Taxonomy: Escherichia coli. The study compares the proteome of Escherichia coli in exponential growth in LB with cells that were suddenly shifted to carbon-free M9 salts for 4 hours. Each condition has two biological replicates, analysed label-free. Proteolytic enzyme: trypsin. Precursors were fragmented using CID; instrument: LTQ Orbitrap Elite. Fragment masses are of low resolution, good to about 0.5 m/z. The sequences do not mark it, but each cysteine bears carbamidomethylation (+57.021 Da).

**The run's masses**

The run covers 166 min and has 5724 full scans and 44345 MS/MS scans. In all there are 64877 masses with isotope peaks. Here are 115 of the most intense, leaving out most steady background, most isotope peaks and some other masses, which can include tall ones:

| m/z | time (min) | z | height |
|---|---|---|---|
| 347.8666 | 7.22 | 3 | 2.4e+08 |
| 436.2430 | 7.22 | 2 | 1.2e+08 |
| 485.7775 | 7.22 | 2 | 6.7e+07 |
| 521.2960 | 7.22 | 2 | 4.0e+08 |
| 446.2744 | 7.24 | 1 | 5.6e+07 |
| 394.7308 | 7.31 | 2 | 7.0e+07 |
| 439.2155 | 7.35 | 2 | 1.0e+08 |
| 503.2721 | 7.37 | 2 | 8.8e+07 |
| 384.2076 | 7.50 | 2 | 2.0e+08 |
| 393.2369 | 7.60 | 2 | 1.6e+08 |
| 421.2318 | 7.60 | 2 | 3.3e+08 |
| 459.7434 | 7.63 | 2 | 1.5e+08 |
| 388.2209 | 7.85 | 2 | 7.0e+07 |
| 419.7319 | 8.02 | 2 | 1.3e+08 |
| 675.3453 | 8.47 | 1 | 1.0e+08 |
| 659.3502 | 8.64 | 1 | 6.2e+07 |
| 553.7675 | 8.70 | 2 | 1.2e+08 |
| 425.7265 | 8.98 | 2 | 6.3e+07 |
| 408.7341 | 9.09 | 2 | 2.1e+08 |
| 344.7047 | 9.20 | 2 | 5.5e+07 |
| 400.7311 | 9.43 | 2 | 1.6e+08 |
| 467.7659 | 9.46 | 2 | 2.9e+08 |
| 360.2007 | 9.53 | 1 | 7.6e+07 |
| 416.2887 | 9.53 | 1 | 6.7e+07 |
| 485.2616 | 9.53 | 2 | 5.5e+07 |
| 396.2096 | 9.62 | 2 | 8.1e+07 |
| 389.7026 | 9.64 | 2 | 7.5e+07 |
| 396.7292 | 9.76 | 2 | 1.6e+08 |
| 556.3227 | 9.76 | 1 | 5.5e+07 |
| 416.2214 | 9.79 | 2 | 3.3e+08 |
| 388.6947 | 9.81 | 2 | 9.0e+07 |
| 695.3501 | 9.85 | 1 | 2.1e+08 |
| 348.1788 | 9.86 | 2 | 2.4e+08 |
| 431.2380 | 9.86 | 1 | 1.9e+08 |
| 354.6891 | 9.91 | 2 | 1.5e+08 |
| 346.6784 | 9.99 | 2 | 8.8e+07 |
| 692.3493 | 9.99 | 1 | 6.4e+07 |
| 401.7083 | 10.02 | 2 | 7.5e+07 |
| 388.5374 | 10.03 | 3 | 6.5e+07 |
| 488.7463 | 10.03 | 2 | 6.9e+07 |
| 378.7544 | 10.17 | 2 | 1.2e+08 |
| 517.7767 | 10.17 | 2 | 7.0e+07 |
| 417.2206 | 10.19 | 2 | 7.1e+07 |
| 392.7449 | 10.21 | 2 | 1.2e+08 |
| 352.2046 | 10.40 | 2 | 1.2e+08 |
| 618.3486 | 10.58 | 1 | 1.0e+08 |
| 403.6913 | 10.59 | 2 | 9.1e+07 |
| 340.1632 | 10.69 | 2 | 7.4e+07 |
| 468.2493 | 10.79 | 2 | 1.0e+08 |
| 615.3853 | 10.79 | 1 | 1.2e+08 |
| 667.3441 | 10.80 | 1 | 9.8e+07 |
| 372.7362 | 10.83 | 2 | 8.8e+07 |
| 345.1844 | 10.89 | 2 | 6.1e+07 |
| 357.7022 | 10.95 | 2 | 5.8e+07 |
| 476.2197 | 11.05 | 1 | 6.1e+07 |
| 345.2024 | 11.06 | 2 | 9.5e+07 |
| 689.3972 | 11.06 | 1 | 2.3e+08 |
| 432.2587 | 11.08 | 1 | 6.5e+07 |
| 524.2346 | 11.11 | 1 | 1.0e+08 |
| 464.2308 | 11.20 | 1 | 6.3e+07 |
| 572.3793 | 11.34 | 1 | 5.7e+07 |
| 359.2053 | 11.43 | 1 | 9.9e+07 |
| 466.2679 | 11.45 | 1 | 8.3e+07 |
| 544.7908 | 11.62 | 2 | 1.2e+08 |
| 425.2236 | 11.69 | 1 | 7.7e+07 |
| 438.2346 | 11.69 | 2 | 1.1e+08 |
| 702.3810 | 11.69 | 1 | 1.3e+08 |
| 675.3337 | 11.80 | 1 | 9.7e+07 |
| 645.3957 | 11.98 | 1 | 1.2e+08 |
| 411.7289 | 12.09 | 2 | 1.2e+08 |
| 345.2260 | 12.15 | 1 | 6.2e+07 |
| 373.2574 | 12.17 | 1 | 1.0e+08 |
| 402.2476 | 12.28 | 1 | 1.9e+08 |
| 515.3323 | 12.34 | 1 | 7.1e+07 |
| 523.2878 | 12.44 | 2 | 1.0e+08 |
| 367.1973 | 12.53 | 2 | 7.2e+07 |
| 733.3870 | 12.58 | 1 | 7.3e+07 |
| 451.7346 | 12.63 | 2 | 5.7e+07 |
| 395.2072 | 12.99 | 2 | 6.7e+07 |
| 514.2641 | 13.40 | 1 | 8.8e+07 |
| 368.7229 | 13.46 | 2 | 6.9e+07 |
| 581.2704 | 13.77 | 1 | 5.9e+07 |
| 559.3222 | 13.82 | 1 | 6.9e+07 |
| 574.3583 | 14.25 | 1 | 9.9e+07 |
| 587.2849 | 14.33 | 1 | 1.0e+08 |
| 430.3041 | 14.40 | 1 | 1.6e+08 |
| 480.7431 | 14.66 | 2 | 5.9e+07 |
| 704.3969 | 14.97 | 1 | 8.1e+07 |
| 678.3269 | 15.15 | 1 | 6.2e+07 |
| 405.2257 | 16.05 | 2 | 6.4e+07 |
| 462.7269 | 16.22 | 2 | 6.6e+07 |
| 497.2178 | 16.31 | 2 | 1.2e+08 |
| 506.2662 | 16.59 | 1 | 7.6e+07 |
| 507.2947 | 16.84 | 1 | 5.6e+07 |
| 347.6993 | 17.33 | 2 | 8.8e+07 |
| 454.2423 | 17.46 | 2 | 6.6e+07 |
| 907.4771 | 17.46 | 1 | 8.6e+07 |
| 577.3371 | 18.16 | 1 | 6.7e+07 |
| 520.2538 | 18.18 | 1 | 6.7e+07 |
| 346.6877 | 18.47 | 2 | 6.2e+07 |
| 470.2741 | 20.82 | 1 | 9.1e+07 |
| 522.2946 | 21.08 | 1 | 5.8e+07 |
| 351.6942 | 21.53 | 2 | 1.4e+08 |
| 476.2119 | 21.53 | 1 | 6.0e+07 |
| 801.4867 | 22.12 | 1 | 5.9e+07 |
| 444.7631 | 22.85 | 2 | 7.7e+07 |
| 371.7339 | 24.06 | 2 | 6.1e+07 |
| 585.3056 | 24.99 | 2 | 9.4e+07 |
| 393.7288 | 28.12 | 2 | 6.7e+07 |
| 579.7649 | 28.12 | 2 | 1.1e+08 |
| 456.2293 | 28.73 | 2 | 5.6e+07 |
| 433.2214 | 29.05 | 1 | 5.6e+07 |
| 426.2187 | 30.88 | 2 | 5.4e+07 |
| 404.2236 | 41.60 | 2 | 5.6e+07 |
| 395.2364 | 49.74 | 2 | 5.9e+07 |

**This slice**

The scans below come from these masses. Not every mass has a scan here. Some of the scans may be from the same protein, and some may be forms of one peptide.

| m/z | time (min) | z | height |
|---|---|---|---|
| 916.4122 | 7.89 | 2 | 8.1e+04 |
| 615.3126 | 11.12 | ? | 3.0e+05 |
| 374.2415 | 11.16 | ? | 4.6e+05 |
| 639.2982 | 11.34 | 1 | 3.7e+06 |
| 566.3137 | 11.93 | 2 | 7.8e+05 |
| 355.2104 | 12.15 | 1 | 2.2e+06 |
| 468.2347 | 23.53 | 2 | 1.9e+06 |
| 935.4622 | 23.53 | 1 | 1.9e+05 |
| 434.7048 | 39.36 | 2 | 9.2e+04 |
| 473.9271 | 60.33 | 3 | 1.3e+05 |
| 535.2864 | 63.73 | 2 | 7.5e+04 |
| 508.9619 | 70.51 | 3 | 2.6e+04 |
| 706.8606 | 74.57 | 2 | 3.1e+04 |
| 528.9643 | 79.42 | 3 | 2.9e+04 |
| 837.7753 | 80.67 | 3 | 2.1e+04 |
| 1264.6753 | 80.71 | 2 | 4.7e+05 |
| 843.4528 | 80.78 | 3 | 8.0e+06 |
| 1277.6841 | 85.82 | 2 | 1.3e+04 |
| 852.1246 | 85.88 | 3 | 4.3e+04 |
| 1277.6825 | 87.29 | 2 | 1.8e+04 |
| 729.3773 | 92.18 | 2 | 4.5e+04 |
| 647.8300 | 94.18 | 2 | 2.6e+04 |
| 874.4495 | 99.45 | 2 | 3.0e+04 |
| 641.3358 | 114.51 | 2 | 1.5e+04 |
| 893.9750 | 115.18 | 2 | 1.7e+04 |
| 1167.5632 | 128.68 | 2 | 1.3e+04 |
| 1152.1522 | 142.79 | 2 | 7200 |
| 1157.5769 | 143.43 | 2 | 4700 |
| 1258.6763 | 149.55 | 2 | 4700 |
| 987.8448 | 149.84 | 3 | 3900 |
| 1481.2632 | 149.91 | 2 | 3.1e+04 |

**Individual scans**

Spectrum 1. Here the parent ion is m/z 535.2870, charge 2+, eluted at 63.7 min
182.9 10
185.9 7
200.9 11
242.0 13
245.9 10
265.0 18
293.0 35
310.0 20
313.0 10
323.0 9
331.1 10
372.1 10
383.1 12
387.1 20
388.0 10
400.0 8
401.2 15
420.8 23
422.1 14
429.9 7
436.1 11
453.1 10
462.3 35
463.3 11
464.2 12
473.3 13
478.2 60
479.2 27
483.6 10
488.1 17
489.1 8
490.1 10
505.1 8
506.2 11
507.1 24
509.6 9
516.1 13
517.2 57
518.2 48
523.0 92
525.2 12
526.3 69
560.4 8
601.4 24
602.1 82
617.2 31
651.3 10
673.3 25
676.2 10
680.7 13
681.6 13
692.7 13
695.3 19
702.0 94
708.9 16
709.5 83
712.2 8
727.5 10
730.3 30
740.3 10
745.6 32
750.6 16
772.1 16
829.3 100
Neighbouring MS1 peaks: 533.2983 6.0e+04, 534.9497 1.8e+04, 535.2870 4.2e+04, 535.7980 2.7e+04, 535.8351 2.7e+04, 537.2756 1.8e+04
Call: NPQLEELAR
Match confidence: probable, 90%
Source protein: Protein Smp (smp, P60777)
Fragment ions: 245.9 [y2], 323.0 [b3-NH3], 429.9 [y7++], 436.1 [b4-NH3], 453.1 [b4], 478.2 [y8++], 488.1 [y4], 526.3 [p-H2O++], 617.2 [y5], 712.2 [y6-H2O], 730.3 [y6]

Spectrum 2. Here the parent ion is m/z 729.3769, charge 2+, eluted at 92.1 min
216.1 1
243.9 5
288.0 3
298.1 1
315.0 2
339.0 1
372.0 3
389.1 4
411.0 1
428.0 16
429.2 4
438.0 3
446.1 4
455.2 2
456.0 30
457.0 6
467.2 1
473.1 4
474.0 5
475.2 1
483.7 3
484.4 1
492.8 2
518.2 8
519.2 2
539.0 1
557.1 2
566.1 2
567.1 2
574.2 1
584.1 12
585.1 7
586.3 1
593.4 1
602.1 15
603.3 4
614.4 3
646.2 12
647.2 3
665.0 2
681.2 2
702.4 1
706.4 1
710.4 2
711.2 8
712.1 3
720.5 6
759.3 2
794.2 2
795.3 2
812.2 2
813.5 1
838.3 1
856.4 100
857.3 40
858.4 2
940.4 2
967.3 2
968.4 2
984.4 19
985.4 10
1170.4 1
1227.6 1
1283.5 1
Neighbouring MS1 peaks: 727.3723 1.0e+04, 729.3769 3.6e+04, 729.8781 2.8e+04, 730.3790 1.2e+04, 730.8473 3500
Call: ETGWQPIQETIR
Match confidence: secure, 99%
Source protein: Protease 3 (ptrA, P05458)
Fragment ions: 372.0 [y3-NH3], 389.1 [y3], 446.1 [a4], 456.0 [b4-H2O], 474.0 [b4], 475.2 [b4 13C], 483.7 [y8-H2O++], 492.8 [y8++], 518.2 [y4], 519.2 [y4 13C], 584.1 [b5-H2O], 602.1 [b5], 603.3 [b5 13C], 614.4 [y10++], 646.2 [y5], 647.2 [y5 13C], 720.5 [p-H2O++], 794.2 [b7-H2O], 812.2 [b7], 856.4 [y7], 857.3 [y7 13C], 967.3 [y8-NH3], 984.4 [y8], 985.4 [y8 13C], 1283.5 [b11]

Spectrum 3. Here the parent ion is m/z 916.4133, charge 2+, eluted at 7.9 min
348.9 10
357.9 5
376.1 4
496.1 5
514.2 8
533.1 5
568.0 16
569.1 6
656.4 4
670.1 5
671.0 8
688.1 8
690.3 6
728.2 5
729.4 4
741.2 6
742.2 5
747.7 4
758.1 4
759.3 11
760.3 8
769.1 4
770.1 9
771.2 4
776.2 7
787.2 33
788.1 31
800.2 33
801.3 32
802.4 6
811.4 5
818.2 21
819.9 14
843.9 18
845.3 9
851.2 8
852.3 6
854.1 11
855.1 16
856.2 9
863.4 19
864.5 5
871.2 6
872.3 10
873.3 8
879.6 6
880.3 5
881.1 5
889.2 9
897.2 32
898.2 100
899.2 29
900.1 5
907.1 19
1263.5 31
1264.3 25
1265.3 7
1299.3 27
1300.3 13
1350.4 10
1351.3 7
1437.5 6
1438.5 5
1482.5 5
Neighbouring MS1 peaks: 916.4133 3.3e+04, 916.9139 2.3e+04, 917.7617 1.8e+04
Call: unassigned

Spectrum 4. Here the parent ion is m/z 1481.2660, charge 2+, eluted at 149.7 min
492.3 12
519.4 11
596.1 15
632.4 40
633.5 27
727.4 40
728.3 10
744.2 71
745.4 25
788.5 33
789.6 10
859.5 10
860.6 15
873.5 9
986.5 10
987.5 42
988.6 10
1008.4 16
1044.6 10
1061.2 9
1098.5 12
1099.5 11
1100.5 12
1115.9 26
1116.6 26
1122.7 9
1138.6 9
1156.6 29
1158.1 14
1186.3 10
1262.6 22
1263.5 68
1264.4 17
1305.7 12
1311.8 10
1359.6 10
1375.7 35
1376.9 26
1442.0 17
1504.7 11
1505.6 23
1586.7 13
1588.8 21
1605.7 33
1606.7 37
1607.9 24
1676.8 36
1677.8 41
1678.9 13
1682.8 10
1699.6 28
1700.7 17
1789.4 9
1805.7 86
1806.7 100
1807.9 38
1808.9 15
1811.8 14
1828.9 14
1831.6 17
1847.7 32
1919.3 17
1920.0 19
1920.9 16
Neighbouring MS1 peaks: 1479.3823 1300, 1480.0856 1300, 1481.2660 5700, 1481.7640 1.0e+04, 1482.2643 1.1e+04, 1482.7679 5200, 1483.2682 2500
Call: AVAEGANMPTTIEATELFQQAGVLFAPGK
Match confidence: secure, 99%
Source protein: NADP-specific glutamate dehydrogenase (gdhA, P00370)
Fragment ions: 519.4 [y5], 596.1 [b7-NH3], 632.4 [y6], 744.2 [b8], 745.4 [b8 13C], 788.5 [y8], 789.6 [y8 13C], 859.5 [y9], 987.5 [y10], 988.6 [y10 13C], 1061.2 [y20++], 1098.5 [y11-NH3], 1099.5 [y11-NH3 13C], 1138.6 [b12-H2O], 1156.6 [b12], 1262.6 [y12], 1375.7 [y13], 1504.7 [y14], 1586.7 [b16], 1588.8 [y15-NH3], 1605.7 [y15], 1606.7 [y15 13C], 1676.8 [y16], 1677.8 [y16 13C], 1682.8 [b17-NH3], 1699.6 [b17], 1700.7 [b17 13C], 1805.7 [y17], 1806.7 [y17 13C], 1828.9 [b18-H2O]

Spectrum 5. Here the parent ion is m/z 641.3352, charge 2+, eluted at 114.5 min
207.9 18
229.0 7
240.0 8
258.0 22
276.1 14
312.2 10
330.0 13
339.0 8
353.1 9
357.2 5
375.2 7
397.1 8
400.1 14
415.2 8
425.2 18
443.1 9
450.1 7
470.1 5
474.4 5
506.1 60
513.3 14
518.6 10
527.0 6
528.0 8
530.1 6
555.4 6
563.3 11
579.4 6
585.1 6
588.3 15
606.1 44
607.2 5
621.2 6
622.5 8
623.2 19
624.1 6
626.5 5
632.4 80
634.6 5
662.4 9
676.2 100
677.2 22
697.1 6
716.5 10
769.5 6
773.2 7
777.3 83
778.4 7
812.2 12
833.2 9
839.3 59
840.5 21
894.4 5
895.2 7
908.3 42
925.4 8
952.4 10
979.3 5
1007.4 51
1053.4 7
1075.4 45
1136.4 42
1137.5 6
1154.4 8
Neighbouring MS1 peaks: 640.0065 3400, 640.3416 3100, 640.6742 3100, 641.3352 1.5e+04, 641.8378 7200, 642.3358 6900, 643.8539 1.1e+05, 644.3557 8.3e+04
Call: LDTLYPGMMLK
Match confidence: secure, 99%
Source protein: Single-stranded-DNA-specific exonuclease RecJ (recJ, P21893)
Fragment ions: 229.0 [b2], 312.2 [b3-H2O], 330.0 [b3], 415.2 [a4], 425.2 [b4-H2O], 443.1 [b4], 588.3 [b5-H2O], 606.1 [b5], 607.2 [b5 13C], 632.4 [p-H2O++], 676.2 [y6], 677.2 [y6 13C], 839.3 [y7], 952.4 [y8], 1053.4 [y9]

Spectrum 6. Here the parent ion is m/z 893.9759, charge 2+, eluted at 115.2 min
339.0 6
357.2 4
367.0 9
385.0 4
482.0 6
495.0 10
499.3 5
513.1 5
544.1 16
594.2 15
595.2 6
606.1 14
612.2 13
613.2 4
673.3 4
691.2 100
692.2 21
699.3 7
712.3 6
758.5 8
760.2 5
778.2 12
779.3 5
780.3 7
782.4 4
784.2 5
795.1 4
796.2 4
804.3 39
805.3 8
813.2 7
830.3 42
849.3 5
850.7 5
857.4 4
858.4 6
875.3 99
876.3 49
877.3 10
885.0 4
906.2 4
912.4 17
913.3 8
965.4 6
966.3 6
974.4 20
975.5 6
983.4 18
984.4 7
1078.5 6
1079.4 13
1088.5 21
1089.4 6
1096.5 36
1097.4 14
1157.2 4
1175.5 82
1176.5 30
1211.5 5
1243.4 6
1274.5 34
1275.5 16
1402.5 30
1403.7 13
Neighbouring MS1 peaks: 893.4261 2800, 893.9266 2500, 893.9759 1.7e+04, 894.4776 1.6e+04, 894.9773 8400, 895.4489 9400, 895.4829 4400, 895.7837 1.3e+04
Call: EAAIQVSNVAIFN[-17.0265]AATGK
Match confidence: favoured, 70%
Source protein: Large ribosomal subunit protein uL24 (rplX, P60625), if the peptide is right
Fragment ions: 357.2 [a4], 367.0 [b4-H2O], 385.0 [b4], 495.0 [b5-H2O], 513.1 [b5], 544.1 [y6], 594.2 [b6-H2O], 612.2 [b6], 613.2 [b6 13C], 673.3 [y7-H2O], 691.2 [y7], 692.2 [y7 13C], 699.3 [b7], 758.5 [y15++], 796.2 [b8-NH3], 804.3 [y8], 805.3 [y8 13C], 813.2 [b8], 857.4 [y9-H2O], 858.4 [y9-NH3], 875.3 [y9], 876.3 [y9 13C], 885.0 [p-H2O++], 912.4 [b9], 913.3 [b9 13C], 965.4 [b10-H2O], 974.4 [y10], 975.5 [y10 13C], 983.4 [b10], 984.4 [b10 13C], 1078.5 [b11-H2O], 1079.4 [b11-NH3], 1088.5 [y11], 1089.4 [y11 13C], 1096.5 [b11], 1097.4 [b11 13C], 1175.5 [y12], 1176.5 [y12 13C], 1243.4 [b12], 1274.5 [y13], 1275.5 [y13 13C], 1402.5 [y14], 1403.7 [y14 13C]

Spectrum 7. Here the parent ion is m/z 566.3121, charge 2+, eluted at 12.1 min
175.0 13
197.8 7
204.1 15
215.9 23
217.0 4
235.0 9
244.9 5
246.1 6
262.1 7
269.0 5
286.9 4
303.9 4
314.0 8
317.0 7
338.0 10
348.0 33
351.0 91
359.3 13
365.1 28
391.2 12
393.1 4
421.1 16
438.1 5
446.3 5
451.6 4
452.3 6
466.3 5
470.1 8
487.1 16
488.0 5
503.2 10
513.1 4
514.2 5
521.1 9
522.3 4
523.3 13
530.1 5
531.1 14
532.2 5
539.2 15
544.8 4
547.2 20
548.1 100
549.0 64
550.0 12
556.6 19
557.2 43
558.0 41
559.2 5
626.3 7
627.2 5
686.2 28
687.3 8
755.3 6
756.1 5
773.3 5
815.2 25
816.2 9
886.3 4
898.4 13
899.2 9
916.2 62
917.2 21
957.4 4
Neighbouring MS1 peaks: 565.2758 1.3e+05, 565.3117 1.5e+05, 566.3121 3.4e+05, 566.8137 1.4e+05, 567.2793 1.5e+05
Call: SKTEQAQLAR
Match confidence: secure, 99%
Source protein: Soluble lytic murein transglycosylase (slt, P0AGC4)
Fragment ions: 175.0 [y1], 215.9 [b2], 246.1 [y2], 317.0 [b3], 359.3 [y3], 487.1 [y4], 488.0 [y4 13C], 557.2 [p-H2O++], 686.2 [y6], 687.3 [y6 13C], 755.3 [b7-H2O], 773.3 [b7], 815.2 [y7], 816.2 [y7 13C], 886.3 [b8], 916.2 [y8], 917.2 [y8 13C], 957.4 [b9]

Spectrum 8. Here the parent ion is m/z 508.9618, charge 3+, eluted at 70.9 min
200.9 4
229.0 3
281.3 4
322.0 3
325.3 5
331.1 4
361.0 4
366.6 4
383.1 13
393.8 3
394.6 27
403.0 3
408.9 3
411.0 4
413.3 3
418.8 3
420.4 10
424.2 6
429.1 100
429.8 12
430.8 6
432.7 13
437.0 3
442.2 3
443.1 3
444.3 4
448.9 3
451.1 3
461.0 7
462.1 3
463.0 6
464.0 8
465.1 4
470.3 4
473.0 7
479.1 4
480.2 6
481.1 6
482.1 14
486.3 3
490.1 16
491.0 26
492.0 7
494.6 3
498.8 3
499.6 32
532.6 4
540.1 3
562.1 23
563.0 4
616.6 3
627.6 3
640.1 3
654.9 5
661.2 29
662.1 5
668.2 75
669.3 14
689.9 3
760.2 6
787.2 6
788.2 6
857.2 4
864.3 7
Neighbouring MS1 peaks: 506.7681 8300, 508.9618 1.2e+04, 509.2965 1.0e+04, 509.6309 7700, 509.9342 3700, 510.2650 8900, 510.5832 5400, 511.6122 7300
Call: KPEITVPVVTDAQK
Match confidence: secure, 99%
Source protein: Protease 3 (ptrA, P05458)
Fragment ions: 383.1 [b7++], 429.1 [y8++], 432.7 [b8++], 461.0 [y4], 482.1 [b9++], 532.6 [b10++], 562.1 [y5], 563.0 [y5 13C], 661.2 [y6], 662.1 [y6 13C], 668.2 [b6], 669.3 [b6 13C], 760.2 [y7], 857.2 [y8], 864.3 [b8]

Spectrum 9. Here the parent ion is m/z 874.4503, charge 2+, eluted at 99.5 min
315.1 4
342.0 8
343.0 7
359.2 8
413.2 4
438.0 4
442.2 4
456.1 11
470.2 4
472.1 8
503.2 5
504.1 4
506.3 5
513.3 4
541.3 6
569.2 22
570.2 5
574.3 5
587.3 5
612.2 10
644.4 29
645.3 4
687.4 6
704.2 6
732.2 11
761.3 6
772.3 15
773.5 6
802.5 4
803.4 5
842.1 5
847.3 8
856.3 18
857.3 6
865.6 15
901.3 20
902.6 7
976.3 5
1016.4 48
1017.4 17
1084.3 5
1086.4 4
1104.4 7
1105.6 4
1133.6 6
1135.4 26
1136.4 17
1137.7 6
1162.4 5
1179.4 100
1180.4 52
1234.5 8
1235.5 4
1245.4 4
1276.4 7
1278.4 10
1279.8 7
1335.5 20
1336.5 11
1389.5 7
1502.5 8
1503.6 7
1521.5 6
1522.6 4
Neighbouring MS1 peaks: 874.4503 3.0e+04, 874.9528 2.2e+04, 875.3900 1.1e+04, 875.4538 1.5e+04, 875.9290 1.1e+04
Call: ILDAGVYDEQGDLIAR
Match confidence: secure, 99%
Source protein: Protein Smp (smp, P60777)
Fragment ions: 342.0 [b3], 359.2 [y3], 413.2 [b4], 470.2 [b5], 472.1 [y4], 541.3 [a6], 569.2 [b6], 587.3 [y5], 644.4 [y6], 645.3 [y6 13C], 732.2 [b7], 761.3 [y14++], 772.3 [y7], 773.5 [y7 13C], 847.3 [b8], 865.6 [p-H2O++], 901.3 [y8], 976.3 [b9], 1016.4 [y9], 1017.4 [y9 13C], 1086.4 [b10-H2O], 1104.4 [b10], 1162.4 [y10-NH3], 1179.4 [y10], 1180.4 [y10 13C], 1276.4 [b12], 1278.4 [y11], 1335.5 [y12], 1336.5 [y12 13C], 1502.5 [b14], 1521.5 [y14], 1522.6 [y14 13C]

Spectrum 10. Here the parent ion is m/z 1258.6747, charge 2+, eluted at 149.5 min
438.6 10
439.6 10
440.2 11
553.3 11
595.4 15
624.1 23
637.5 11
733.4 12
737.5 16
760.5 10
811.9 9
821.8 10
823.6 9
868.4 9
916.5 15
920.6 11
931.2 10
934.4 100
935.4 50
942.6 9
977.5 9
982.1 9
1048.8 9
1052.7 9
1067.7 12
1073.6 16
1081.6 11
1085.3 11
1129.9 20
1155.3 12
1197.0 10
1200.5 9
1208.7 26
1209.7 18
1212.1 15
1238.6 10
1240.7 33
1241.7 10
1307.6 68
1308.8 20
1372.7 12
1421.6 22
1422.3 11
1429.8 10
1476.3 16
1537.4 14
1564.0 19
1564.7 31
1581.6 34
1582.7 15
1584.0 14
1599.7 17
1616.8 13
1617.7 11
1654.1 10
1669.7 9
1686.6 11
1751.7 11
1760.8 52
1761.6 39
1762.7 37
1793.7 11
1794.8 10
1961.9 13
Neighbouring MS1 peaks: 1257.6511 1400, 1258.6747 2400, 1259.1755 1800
Call: AADIALSLPELNPYIPDDFSLIK at M+1
Match confidence: probable, 85%
Source protein: Protease 3 (ptrA, P05458)
Fragment ions: 624.1 [b7-H2O], 934.4 [y8], 935.4 [y8 13C], 1208.7 [b12], 1209.7 [b12 13C], 1307.6 [y11], 1421.6 [y12], 1564.7 [b15-NH3], 1581.6 [b15], 1582.7 [b15 13C], 1760.8 [y15], 1761.6 [y15 13C], 1793.7 [b17], 1794.8 [b17 13C]

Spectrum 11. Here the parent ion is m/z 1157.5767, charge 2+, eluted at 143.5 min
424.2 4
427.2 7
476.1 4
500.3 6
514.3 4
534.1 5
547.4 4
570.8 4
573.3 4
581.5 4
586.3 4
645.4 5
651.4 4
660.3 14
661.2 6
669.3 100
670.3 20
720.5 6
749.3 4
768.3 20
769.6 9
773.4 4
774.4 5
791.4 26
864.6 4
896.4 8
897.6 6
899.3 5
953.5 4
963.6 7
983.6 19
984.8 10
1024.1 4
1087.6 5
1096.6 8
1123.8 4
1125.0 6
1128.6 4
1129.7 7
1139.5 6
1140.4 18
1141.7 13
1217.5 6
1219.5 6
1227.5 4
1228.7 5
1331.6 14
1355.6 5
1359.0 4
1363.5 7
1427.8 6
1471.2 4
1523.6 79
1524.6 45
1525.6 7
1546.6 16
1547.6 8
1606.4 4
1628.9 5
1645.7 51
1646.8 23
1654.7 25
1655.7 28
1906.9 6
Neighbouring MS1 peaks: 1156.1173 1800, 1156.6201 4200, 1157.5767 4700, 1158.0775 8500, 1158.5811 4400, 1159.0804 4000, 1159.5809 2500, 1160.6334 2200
Call: AFEQAIMPAQMLSQVPYFSR
Match confidence: secure, 99%
Source protein: Protease 3 (ptrA, P05458)
Fragment ions: 476.1 [b4], 651.4 [y5-H2O], 660.3 [b6], 661.2 [b6 13C], 669.3 [y5], 670.3 [y5 13C], 768.3 [y6], 773.4 [b7-H2O], 791.4 [b7], 896.4 [y7], 897.6 [y7 13C], 983.6 [y8], 1096.6 [y9], 1227.5 [y10], 1331.6 [b12], 1355.6 [y11], 1523.6 [y13], 1524.6 [y13 13C], 1546.6 [b14], 1547.6 [b14 13C], 1628.9 [b15-NH3], 1645.7 [b15], 1646.8 [b15 13C], 1654.7 [y14], 1655.7 [y14 13C]

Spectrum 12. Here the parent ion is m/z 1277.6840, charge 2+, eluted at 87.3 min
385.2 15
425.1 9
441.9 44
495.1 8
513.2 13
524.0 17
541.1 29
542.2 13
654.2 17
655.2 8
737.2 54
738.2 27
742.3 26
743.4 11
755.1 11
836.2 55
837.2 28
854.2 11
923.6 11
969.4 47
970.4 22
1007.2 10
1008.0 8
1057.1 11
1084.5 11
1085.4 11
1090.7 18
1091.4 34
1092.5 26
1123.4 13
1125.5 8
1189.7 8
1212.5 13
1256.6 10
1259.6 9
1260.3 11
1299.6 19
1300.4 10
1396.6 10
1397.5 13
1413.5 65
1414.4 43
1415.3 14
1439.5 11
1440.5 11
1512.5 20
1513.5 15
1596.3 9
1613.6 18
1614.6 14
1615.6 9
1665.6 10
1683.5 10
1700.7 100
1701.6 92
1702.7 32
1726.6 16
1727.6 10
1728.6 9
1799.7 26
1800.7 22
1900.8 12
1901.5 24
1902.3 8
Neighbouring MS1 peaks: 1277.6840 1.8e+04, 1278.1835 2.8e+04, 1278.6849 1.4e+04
Call: [+26.0157]-VNSDVLTVSTVNSQDQVTQKPLR
Match confidence: favoured, 80%
Source protein: DNA-binding protein Fis (fis, P0A6R5), if the peptide is right
Fragment ions: 385.2 [y3], 425.1 [b4-NH3], 441.9 [b4], 495.1 [y4-H2O], 513.2 [y4], 524.0 [b5-NH3], 541.1 [b5], 542.2 [b5 13C], 654.2 [b6], 655.2 [b6 13C], 737.2 [b7-H2O], 742.3 [y6], 743.4 [y6 13C], 755.1 [b7], 836.2 [b8-H2O], 854.2 [b8], 969.4 [y8], 970.4 [y8 13C], 1057.1 [y19++], 1084.5 [y9], 1123.4 [b11-H2O], 1212.5 [y10], 1299.6 [y11], 1396.6 [y12-NH3], 1413.5 [y12], 1414.4 [y12 13C], 1512.5 [y13], 1513.5 [y13 13C], 1613.6 [y14], 1614.6 [y14 13C], 1700.7 [y15], 1701.6 [y15 13C], 1799.7 [y16], 1800.7 [y16 13C], 1900.8 [y17]

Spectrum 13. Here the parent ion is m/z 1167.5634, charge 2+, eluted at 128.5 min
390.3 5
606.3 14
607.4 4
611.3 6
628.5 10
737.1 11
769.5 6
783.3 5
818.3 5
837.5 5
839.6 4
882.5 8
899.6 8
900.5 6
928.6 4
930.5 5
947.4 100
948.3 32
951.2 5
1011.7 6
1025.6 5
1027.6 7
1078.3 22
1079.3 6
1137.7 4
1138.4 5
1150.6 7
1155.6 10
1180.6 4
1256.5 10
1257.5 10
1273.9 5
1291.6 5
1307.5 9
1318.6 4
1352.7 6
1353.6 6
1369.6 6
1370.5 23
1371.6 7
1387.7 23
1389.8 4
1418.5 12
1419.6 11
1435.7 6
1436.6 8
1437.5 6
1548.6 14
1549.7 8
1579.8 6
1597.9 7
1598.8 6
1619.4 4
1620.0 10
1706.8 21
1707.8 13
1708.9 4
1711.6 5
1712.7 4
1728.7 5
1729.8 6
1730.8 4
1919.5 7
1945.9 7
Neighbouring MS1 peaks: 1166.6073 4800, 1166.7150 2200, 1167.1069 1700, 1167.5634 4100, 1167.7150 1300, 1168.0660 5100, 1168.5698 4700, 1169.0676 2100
Call: VWENVSALQQTMPLMSEKNE
Match confidence: secure, 99%
Source protein: Protease 3 (ptrA, P05458)
Fragment ions: 390.3 [y3], 606.3 [y5], 607.4 [y5 13C], 611.3 [b5-NH3], 628.5 [b5], 737.1 [y6], 769.5 [b7-NH3], 882.5 [b8-NH3], 899.6 [b8], 900.5 [b8 13C], 930.5 [y8-NH3], 947.4 [y8], 948.3 [y8 13C], 1027.6 [b9], 1078.3 [y9], 1079.3 [y9 13C], 1137.7 [b10-H2O], 1138.4 [b10-NH3], 1155.6 [b10], 1256.5 [b11], 1307.5 [y11], 1369.6 [b12-H2O], 1370.5 [b12-NH3], 1371.6 [b12-NH3 13C], 1387.7 [b12], 1418.5 [y12-NH3], 1419.6 [y12-NH3 13C], 1435.7 [y12], 1548.6 [y13], 1549.7 [y13 13C], 1579.8 [b14-H2O], 1597.9 [b14], 1598.8 [b14 13C], 1620.0 [y14], 1706.8 [y15], 1707.8 [y15 13C], 1728.7 [b15], 1729.8 [b15 13C]

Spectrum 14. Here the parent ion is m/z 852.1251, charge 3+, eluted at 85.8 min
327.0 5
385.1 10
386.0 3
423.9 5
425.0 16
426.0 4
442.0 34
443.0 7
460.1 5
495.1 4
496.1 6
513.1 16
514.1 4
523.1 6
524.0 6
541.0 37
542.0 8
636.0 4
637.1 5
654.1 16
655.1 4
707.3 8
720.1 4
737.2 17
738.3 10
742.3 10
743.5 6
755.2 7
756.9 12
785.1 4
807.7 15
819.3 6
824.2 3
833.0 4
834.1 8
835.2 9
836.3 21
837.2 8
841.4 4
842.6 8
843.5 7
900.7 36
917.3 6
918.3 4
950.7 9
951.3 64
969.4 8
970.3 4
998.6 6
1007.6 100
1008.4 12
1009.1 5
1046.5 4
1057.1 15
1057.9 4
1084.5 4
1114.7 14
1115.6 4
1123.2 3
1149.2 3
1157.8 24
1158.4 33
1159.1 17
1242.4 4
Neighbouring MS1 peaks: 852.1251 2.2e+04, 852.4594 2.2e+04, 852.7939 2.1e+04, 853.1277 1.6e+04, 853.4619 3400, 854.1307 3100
Call: [+26.0157]-VNSDVLTVSTVNSQDQVTQKPLR
Match confidence: probable, 90%
Source protein: DNA-binding protein Fis (fis, P0A6R5)
Fragment ions: 327.0 [b3], 385.1 [y3], 386.0 [y3 13C], 425.0 [b4-NH3], 426.0 [b4-NH3 13C], 442.0 [b4], 443.0 [b4 13C], 513.1 [y4 or a5], 523.1 [b5-H2O], 541.0 [b5], 542.0 [b5 13C], 654.1 [b6], 655.1 [b6 13C], 707.3 [y12++], 737.2 [b7-H2O], 738.3 [b7-H2O 13C], 742.3 [y6], 755.2 [b7], 756.9 [y13++], 807.7 [y14++], 836.3 [b8-H2O], 841.4 [y7], 900.7 [y16++], 951.3 [y17++], 969.4 [y8], 970.3 [y8 13C], 1007.6 [y18++], 1057.1 [y19++], 1084.5 [y9], 1114.7 [y20++], 1158.4 [y21++]

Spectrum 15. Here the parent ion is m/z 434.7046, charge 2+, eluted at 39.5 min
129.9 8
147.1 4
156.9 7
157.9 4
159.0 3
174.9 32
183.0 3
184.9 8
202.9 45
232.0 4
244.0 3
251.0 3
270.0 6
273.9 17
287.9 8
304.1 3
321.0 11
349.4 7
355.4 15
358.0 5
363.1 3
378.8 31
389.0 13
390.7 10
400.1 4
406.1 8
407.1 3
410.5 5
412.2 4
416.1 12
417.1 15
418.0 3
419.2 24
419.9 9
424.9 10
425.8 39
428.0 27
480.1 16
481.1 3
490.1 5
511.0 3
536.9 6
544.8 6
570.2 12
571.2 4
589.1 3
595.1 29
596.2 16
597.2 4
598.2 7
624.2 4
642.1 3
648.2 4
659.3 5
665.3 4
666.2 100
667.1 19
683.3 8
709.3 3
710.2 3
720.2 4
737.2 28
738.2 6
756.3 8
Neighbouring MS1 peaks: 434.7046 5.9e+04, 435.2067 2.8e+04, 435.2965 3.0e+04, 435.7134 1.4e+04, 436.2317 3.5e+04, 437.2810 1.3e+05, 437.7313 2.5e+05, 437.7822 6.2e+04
Call: MAADTFGR
Match confidence: secure, 99%
Source protein: Protease 3 (ptrA, P05458)
Fragment ions: 156.9 [y1-H2O], 174.9 [y1 or a2], 184.9 [b2-H2O], 202.9 [b2], 232.0 [y2], 273.9 [b3], 389.0 [b4], 425.8 [p-H2O++], 480.1 [y4], 481.1 [y4 13C], 490.1 [b5], 595.1 [y5], 648.2 [y6-H2O], 666.2 [y6], 667.1 [y6 13C], 720.2 [y7-NH3], 737.2 [y7], 738.2 [y7 13C]

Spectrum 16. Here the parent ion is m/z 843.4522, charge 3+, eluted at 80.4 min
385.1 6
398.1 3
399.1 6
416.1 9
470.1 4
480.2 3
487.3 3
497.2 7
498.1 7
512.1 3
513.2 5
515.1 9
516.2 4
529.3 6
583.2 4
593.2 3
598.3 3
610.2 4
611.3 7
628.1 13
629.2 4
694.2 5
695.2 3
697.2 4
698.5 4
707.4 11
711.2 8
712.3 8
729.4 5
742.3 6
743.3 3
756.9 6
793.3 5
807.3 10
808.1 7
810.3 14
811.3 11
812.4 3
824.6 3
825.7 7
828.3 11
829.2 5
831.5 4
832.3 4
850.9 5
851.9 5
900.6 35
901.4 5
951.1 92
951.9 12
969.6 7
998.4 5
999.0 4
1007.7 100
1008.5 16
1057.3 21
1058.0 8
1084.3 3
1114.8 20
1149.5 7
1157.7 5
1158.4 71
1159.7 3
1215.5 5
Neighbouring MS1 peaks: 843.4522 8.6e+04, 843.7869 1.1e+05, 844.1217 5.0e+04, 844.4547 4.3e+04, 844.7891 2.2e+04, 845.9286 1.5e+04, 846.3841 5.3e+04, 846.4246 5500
Against scan 14, this peptide measures about 26.02 Da lighter. Shared peaks include scan 14's y13++, y14++, y16++, y17++, y18++, y19++, y20++ and y21++. Moved by the same mass: that scan's b4 to 416.1, b5 to 515.1, b6 to 628.1.
Call: VNSDVLTVSTVNSQDQVTQKPLR
Match confidence: secure, 99%
Source protein: DNA-binding protein Fis (fis, P0A6R5)
Fragment ions: 385.1 [y3], 399.1 [b4-NH3], 416.1 [b4], 497.2 [b5-H2O], 513.2 [y4], 515.1 [b5], 516.2 [b5 13C], 610.2 [b6-H2O], 628.1 [b6], 629.2 [b6 13C], 707.4 [y12++], 711.2 [b7-H2O], 742.3 [y6], 743.3 [y6 13C], 756.9 [y13++], 807.3 [y14++], 810.3 [b8-H2O], 828.3 [b8], 829.2 [b8 13C], 850.9 [y15++], 900.6 [y16++], 951.1 [y17++], 969.6 [y8], 1007.7 [y18++], 1057.3 [y19++], 1114.8 [y20++], 1158.4 [y21++]

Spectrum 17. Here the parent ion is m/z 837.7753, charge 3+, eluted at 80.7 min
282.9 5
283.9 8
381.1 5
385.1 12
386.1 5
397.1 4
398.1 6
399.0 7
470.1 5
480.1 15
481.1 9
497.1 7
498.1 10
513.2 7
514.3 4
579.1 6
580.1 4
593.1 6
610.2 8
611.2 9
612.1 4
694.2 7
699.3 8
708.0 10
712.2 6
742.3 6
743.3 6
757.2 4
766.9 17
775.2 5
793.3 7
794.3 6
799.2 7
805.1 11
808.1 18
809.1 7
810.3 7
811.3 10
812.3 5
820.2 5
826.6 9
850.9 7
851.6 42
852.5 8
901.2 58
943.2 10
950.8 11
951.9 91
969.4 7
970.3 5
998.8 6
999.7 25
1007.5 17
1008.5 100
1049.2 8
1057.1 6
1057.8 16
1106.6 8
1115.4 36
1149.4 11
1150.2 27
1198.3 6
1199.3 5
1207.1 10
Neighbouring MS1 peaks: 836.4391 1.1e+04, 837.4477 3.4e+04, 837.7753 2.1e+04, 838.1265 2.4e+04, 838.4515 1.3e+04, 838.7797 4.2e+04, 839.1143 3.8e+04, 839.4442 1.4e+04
Compared with scan 16, this peptide measures about 17.03 Da lighter. Recurring here: that scan's y3, y4, y6, y8, y15++, y17++, y18++ and y19++. Moved by the same mass: scan 16's b4 to 399.0, b5 to 498.1, b6 to 611.2, b8 to 811.3.
Call: VN[-17.0265]SDVLTVSTVNSQDQVTQKPLR
Match confidence: favoured, 65%
Source protein: DNA-binding protein Fis (fis, P0A6R5), if the peptide is right
Fragment ions: 283.9 [b3], 381.1 [b4-H2O], 385.1 [y3], 399.0 [b4], 480.1 [b5-H2O], 498.1 [b5], 513.2 [y4], 611.2 [b6], 612.1 [b6 13C], 694.2 [b7-H2O], 712.2 [b7], 742.3 [y6], 793.3 [b8-H2O], 811.3 [b8], 812.3 [b8 13C], 850.9 [y15++], 950.8 [y17++], 969.4 [y8], 970.3 [y8 13C], 1007.5 [y18++], 1057.1 [y19++], 1207.1 [y22++]

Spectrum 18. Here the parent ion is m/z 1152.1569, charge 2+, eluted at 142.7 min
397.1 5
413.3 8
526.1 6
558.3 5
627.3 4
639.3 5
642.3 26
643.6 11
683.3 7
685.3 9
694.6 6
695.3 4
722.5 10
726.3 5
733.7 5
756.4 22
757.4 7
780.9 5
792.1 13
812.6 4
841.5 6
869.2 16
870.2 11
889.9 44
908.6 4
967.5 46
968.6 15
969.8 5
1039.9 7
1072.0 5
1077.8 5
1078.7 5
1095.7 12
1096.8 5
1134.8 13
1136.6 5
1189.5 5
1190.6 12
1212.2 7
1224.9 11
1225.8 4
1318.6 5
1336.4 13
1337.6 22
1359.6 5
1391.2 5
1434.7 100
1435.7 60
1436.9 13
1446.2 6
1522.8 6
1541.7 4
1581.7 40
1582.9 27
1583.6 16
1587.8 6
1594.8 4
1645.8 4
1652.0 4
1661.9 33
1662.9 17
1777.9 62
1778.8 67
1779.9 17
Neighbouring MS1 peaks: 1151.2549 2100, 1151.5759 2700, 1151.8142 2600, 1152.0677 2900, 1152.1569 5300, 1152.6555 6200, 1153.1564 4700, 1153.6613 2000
Call: LLDALPVFPIEQPEVPEGIVK
Match confidence: secure, 99%
Source protein: ATP-dependent DNA helicase DinG (dinG, Q8X7X9)
Fragment ions: 413.3 [b4], 526.1 [b5], 642.3 [y6], 722.5 [b7], 889.9 [y16++], 967.5 [y9], 968.6 [y9 13C], 1095.7 [y20++ or y10], 1190.6 [b11-H2O], 1318.6 [b12-H2O], 1337.6 [y12], 1434.7 [y13], 1435.7 [y13 13C], 1581.7 [y14], 1582.9 [y14 13C], 1661.9 [b15], 1662.9 [b15 13C], 1777.9 [y16], 1778.8 [y16 13C]

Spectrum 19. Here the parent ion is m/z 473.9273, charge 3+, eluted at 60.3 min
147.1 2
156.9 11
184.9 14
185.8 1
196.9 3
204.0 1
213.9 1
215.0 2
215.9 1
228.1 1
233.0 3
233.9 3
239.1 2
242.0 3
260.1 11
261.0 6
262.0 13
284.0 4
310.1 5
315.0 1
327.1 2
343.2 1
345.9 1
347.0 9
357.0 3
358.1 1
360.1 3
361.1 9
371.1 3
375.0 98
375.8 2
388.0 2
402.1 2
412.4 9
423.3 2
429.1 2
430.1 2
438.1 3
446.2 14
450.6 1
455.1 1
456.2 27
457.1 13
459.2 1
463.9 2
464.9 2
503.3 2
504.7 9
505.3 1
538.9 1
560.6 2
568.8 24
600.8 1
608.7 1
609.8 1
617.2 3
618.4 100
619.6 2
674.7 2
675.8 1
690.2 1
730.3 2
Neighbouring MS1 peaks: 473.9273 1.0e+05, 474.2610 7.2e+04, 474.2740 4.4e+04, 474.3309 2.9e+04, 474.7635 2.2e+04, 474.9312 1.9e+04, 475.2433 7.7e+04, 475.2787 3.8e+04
Call: ALVQYRDQLEGK
Match confidence: secure, 99%
Source protein: tRNA sulfurtransferase (thiI, P77718)
Fragment ions: 156.9 [a2], 184.9 [b2], 284.0 [b3], 412.4 [y10+++ or b4], 429.1 [y4-NH3], 446.2 [y4], 504.7 [y8++], 568.8 [y9++], 618.4 [y10++]

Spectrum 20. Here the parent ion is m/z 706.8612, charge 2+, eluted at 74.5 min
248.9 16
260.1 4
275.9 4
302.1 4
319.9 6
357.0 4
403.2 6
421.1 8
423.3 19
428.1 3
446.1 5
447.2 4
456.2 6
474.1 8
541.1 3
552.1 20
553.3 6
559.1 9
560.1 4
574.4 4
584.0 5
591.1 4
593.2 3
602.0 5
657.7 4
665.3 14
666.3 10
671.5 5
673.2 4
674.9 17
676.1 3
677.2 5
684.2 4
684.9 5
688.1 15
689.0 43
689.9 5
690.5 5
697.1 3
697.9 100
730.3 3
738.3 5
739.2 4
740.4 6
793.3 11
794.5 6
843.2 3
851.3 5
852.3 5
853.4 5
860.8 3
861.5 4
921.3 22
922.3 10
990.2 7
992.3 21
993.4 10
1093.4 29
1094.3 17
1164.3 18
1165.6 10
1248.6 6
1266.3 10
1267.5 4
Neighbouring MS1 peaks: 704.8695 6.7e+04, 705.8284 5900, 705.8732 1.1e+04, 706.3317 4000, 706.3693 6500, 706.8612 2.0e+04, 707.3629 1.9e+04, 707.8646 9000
Call: M[+15.9949]TATAQQLEYLK
Match confidence: secure, 99%
Source protein: Adenine phosphoribosyltransferase (apt, Q8XD48)
Fragment ions: 248.9 [b2], 260.1 [y2], 302.1 [b3-H2O], 319.9 [b3], 421.1 [b4], 474.1 [b5-H2O], 552.1 [y4], 553.3 [y4 13C], 602.0 [b6-H2O], 665.3 [y5], 697.9 [p-H2O++], 730.3 [b7-H2O], 793.3 [y6], 794.5 [y6 13C], 843.2 [b8-H2O], 921.3 [y7], 922.3 [y7 13C], 990.2 [b9], 992.3 [y8], 993.4 [y8 13C], 1093.4 [y9], 1094.3 [y9 13C], 1164.3 [y10], 1266.3 [b11], 1267.5 [b11 13C]

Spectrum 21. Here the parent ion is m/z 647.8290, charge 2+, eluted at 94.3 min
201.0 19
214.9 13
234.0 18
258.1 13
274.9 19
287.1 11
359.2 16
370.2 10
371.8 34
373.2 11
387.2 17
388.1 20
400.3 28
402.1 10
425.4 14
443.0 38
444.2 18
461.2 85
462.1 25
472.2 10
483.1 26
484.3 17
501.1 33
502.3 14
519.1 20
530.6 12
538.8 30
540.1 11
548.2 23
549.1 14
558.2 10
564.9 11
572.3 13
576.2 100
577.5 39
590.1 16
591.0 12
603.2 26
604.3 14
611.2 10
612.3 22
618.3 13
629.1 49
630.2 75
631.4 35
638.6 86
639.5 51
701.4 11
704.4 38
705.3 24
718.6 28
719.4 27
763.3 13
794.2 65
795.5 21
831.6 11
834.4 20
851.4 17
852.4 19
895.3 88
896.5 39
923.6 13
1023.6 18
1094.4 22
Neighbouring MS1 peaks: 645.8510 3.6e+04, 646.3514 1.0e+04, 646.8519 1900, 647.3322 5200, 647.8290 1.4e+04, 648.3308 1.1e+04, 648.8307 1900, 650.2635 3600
Call: ISAQTFADWQK
Match confidence: secure, 99%
Source protein: Protease 3 (ptrA, P05458)
Fragment ions: 201.0 [b2], 258.1 [y2-NH3], 274.9 [y2], 400.3 [b4], 443.0 [y3-H2O], 461.2 [y3], 462.1 [y3 13C], 483.1 [b5-H2O], 501.1 [b5], 502.3 [b5 13C], 558.2 [y4-H2O], 576.2 [y4], 630.2 [b6-H2O or y5-NH3], 638.6 [p-H2O++], 701.4 [b7-H2O], 794.2 [y6], 834.4 [b8], 895.3 [y7], 1023.6 [y8], 1094.4 [y9]

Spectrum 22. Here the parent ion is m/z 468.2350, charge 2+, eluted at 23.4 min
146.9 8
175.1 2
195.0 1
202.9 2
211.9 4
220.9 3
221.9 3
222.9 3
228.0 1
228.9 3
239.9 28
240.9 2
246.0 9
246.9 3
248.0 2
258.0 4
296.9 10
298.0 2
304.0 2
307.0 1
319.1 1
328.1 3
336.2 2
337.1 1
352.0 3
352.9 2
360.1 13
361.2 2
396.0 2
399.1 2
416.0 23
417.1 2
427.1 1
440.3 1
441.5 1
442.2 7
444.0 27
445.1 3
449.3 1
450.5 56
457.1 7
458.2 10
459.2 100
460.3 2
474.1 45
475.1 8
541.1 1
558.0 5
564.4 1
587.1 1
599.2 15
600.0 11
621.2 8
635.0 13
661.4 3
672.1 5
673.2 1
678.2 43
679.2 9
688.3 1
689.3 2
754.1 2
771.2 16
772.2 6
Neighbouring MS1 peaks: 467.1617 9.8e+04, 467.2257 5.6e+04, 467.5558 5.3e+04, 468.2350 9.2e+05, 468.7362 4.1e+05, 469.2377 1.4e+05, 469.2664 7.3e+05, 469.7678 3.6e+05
Call: EQGFNNVK
Match confidence: secure, 99%
Source protein: tRNA sulfurtransferase (thiI, P77718)
Fragment ions: 146.9 [y1], 239.9 [b2-H2O], 246.0 [y2], 258.0 [b2], 296.9 [b3-H2O], 360.1 [y3], 361.2 [y3 13C], 444.0 [b4-H2O], 457.1 [y4-NH3], 459.2 [p-H2O++], 474.1 [y4], 475.1 [y4 13C], 558.0 [b5-H2O], 621.2 [y5], 672.1 [b6-H2O], 678.2 [y6], 679.2 [y6 13C], 771.2 [b7-H2O]

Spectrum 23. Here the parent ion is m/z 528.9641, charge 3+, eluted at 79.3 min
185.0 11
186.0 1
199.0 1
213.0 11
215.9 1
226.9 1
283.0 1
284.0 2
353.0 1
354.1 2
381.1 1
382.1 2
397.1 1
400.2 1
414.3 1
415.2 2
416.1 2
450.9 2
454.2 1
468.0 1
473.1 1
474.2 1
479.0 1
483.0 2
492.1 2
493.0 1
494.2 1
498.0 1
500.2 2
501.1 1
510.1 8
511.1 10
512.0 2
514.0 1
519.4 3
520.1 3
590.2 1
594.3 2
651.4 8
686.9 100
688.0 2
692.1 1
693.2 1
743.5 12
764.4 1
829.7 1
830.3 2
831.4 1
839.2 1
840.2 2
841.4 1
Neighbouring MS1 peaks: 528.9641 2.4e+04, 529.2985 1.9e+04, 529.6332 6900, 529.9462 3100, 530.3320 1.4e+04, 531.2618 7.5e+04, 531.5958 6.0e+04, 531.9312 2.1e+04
Call: VLANELDALNQTRK
Match confidence: probable, 90%
Source protein: Single-stranded-DNA-specific exonuclease RecJ (recJ, P21893)
Fragment ions: 185.0 [a2], 213.0 [b2], 284.0 [b3], 510.1 [b5-NH3], 594.3 [y10++], 651.4 [y11++], 686.9 [y12++], 743.5 [y13++]

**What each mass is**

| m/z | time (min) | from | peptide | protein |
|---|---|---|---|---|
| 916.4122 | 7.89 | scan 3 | unlabelled | - |
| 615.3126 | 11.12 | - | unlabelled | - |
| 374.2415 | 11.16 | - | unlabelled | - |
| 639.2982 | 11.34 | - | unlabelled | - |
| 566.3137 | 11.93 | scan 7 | SKTEQAQLAR | slt |
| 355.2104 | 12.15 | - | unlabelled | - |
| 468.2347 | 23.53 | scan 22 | EQGFNNVK | thiI |
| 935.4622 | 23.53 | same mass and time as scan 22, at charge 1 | EQGFNNVK | thiI |
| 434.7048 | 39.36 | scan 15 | MAADTFGR | ptrA |
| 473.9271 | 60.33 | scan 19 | ALVQYRDQLEGK | thiI |
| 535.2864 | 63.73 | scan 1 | NPQLEELAR | smp |
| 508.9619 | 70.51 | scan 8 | KPEITVPVVTDAQK | ptrA |
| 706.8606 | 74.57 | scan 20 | M[+15.9949]TATAQQLEYLK | apt |
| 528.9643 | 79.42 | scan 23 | VLANELDALNQTRK | recJ |
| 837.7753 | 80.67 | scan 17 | VN[-17.0265]SDVLTVSTVNSQDQVTQKPLR (uncertain) | fis, if the peptide is right |
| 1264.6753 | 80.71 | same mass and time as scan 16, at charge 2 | VNSDVLTVSTVNSQDQVTQKPLR | fis |
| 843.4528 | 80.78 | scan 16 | VNSDVLTVSTVNSQDQVTQKPLR | fis |
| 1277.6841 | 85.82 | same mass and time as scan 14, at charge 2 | [+26.0157]-VNSDVLTVSTVNSQDQVTQKPLR | fis |
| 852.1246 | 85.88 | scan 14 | [+26.0157]-VNSDVLTVSTVNSQDQVTQKPLR | fis |
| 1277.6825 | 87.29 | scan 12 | [+26.0157]-VNSDVLTVSTVNSQDQVTQKPLR (uncertain) | fis, if the peptide is right |
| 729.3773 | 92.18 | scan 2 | ETGWQPIQETIR | ptrA |
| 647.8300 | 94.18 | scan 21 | ISAQTFADWQK | ptrA |
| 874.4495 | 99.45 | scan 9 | ILDAGVYDEQGDLIAR | smp |
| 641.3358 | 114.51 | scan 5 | LDTLYPGMMLK | recJ |
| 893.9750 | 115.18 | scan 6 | EAAIQVSNVAIFN[-17.0265]AATGK (uncertain) | rplX, if the peptide is right |
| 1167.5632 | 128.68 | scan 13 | VWENVSALQQTMPLMSEKNE | ptrA |
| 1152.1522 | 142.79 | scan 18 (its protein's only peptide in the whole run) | LLDALPVFPIEQPEVPEGIVK | dinG (rests on one peptide) |
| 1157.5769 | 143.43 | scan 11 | AFEQAIMPAQMLSQVPYFSR | ptrA |
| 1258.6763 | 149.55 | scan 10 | AADIALSLPELNPYIPDDFSLIK at M+1 | ptrA |
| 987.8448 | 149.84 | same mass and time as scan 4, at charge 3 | AVAEGANMPTTIEATELFQQAGVLFAPGK | gdhA |
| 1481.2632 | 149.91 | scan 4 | AVAEGANMPTTIEATELFQQAGVLFAPGK | gdhA |

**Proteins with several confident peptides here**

- Scans 1 and 9: 2 peptides of Protein Smp (smp, P60777). These scans cover residues 42-50 and 87-102 of its 214 residues.
- Scans 2, 8, 10, 11, 13, 15 and 21: 7 peptides of Protease 3 (ptrA, P05458). These scans cover residues 24-35, 247-254, 262-275, 481-491, 493-515, 653-672 and 943-962 of its 962 residues.
- Scans 5 and 23: 2 peptides of Single-stranded-DNA-specific exonuclease RecJ (recJ, P21893). These scans cover residues 317-330 and 415-425 of its 577 residues.
- Scans 19 and 22: 2 peptides of tRNA sulfurtransferase (thiI, P77718). These scans cover residues 94-105 and 471-478 of its 482 residues.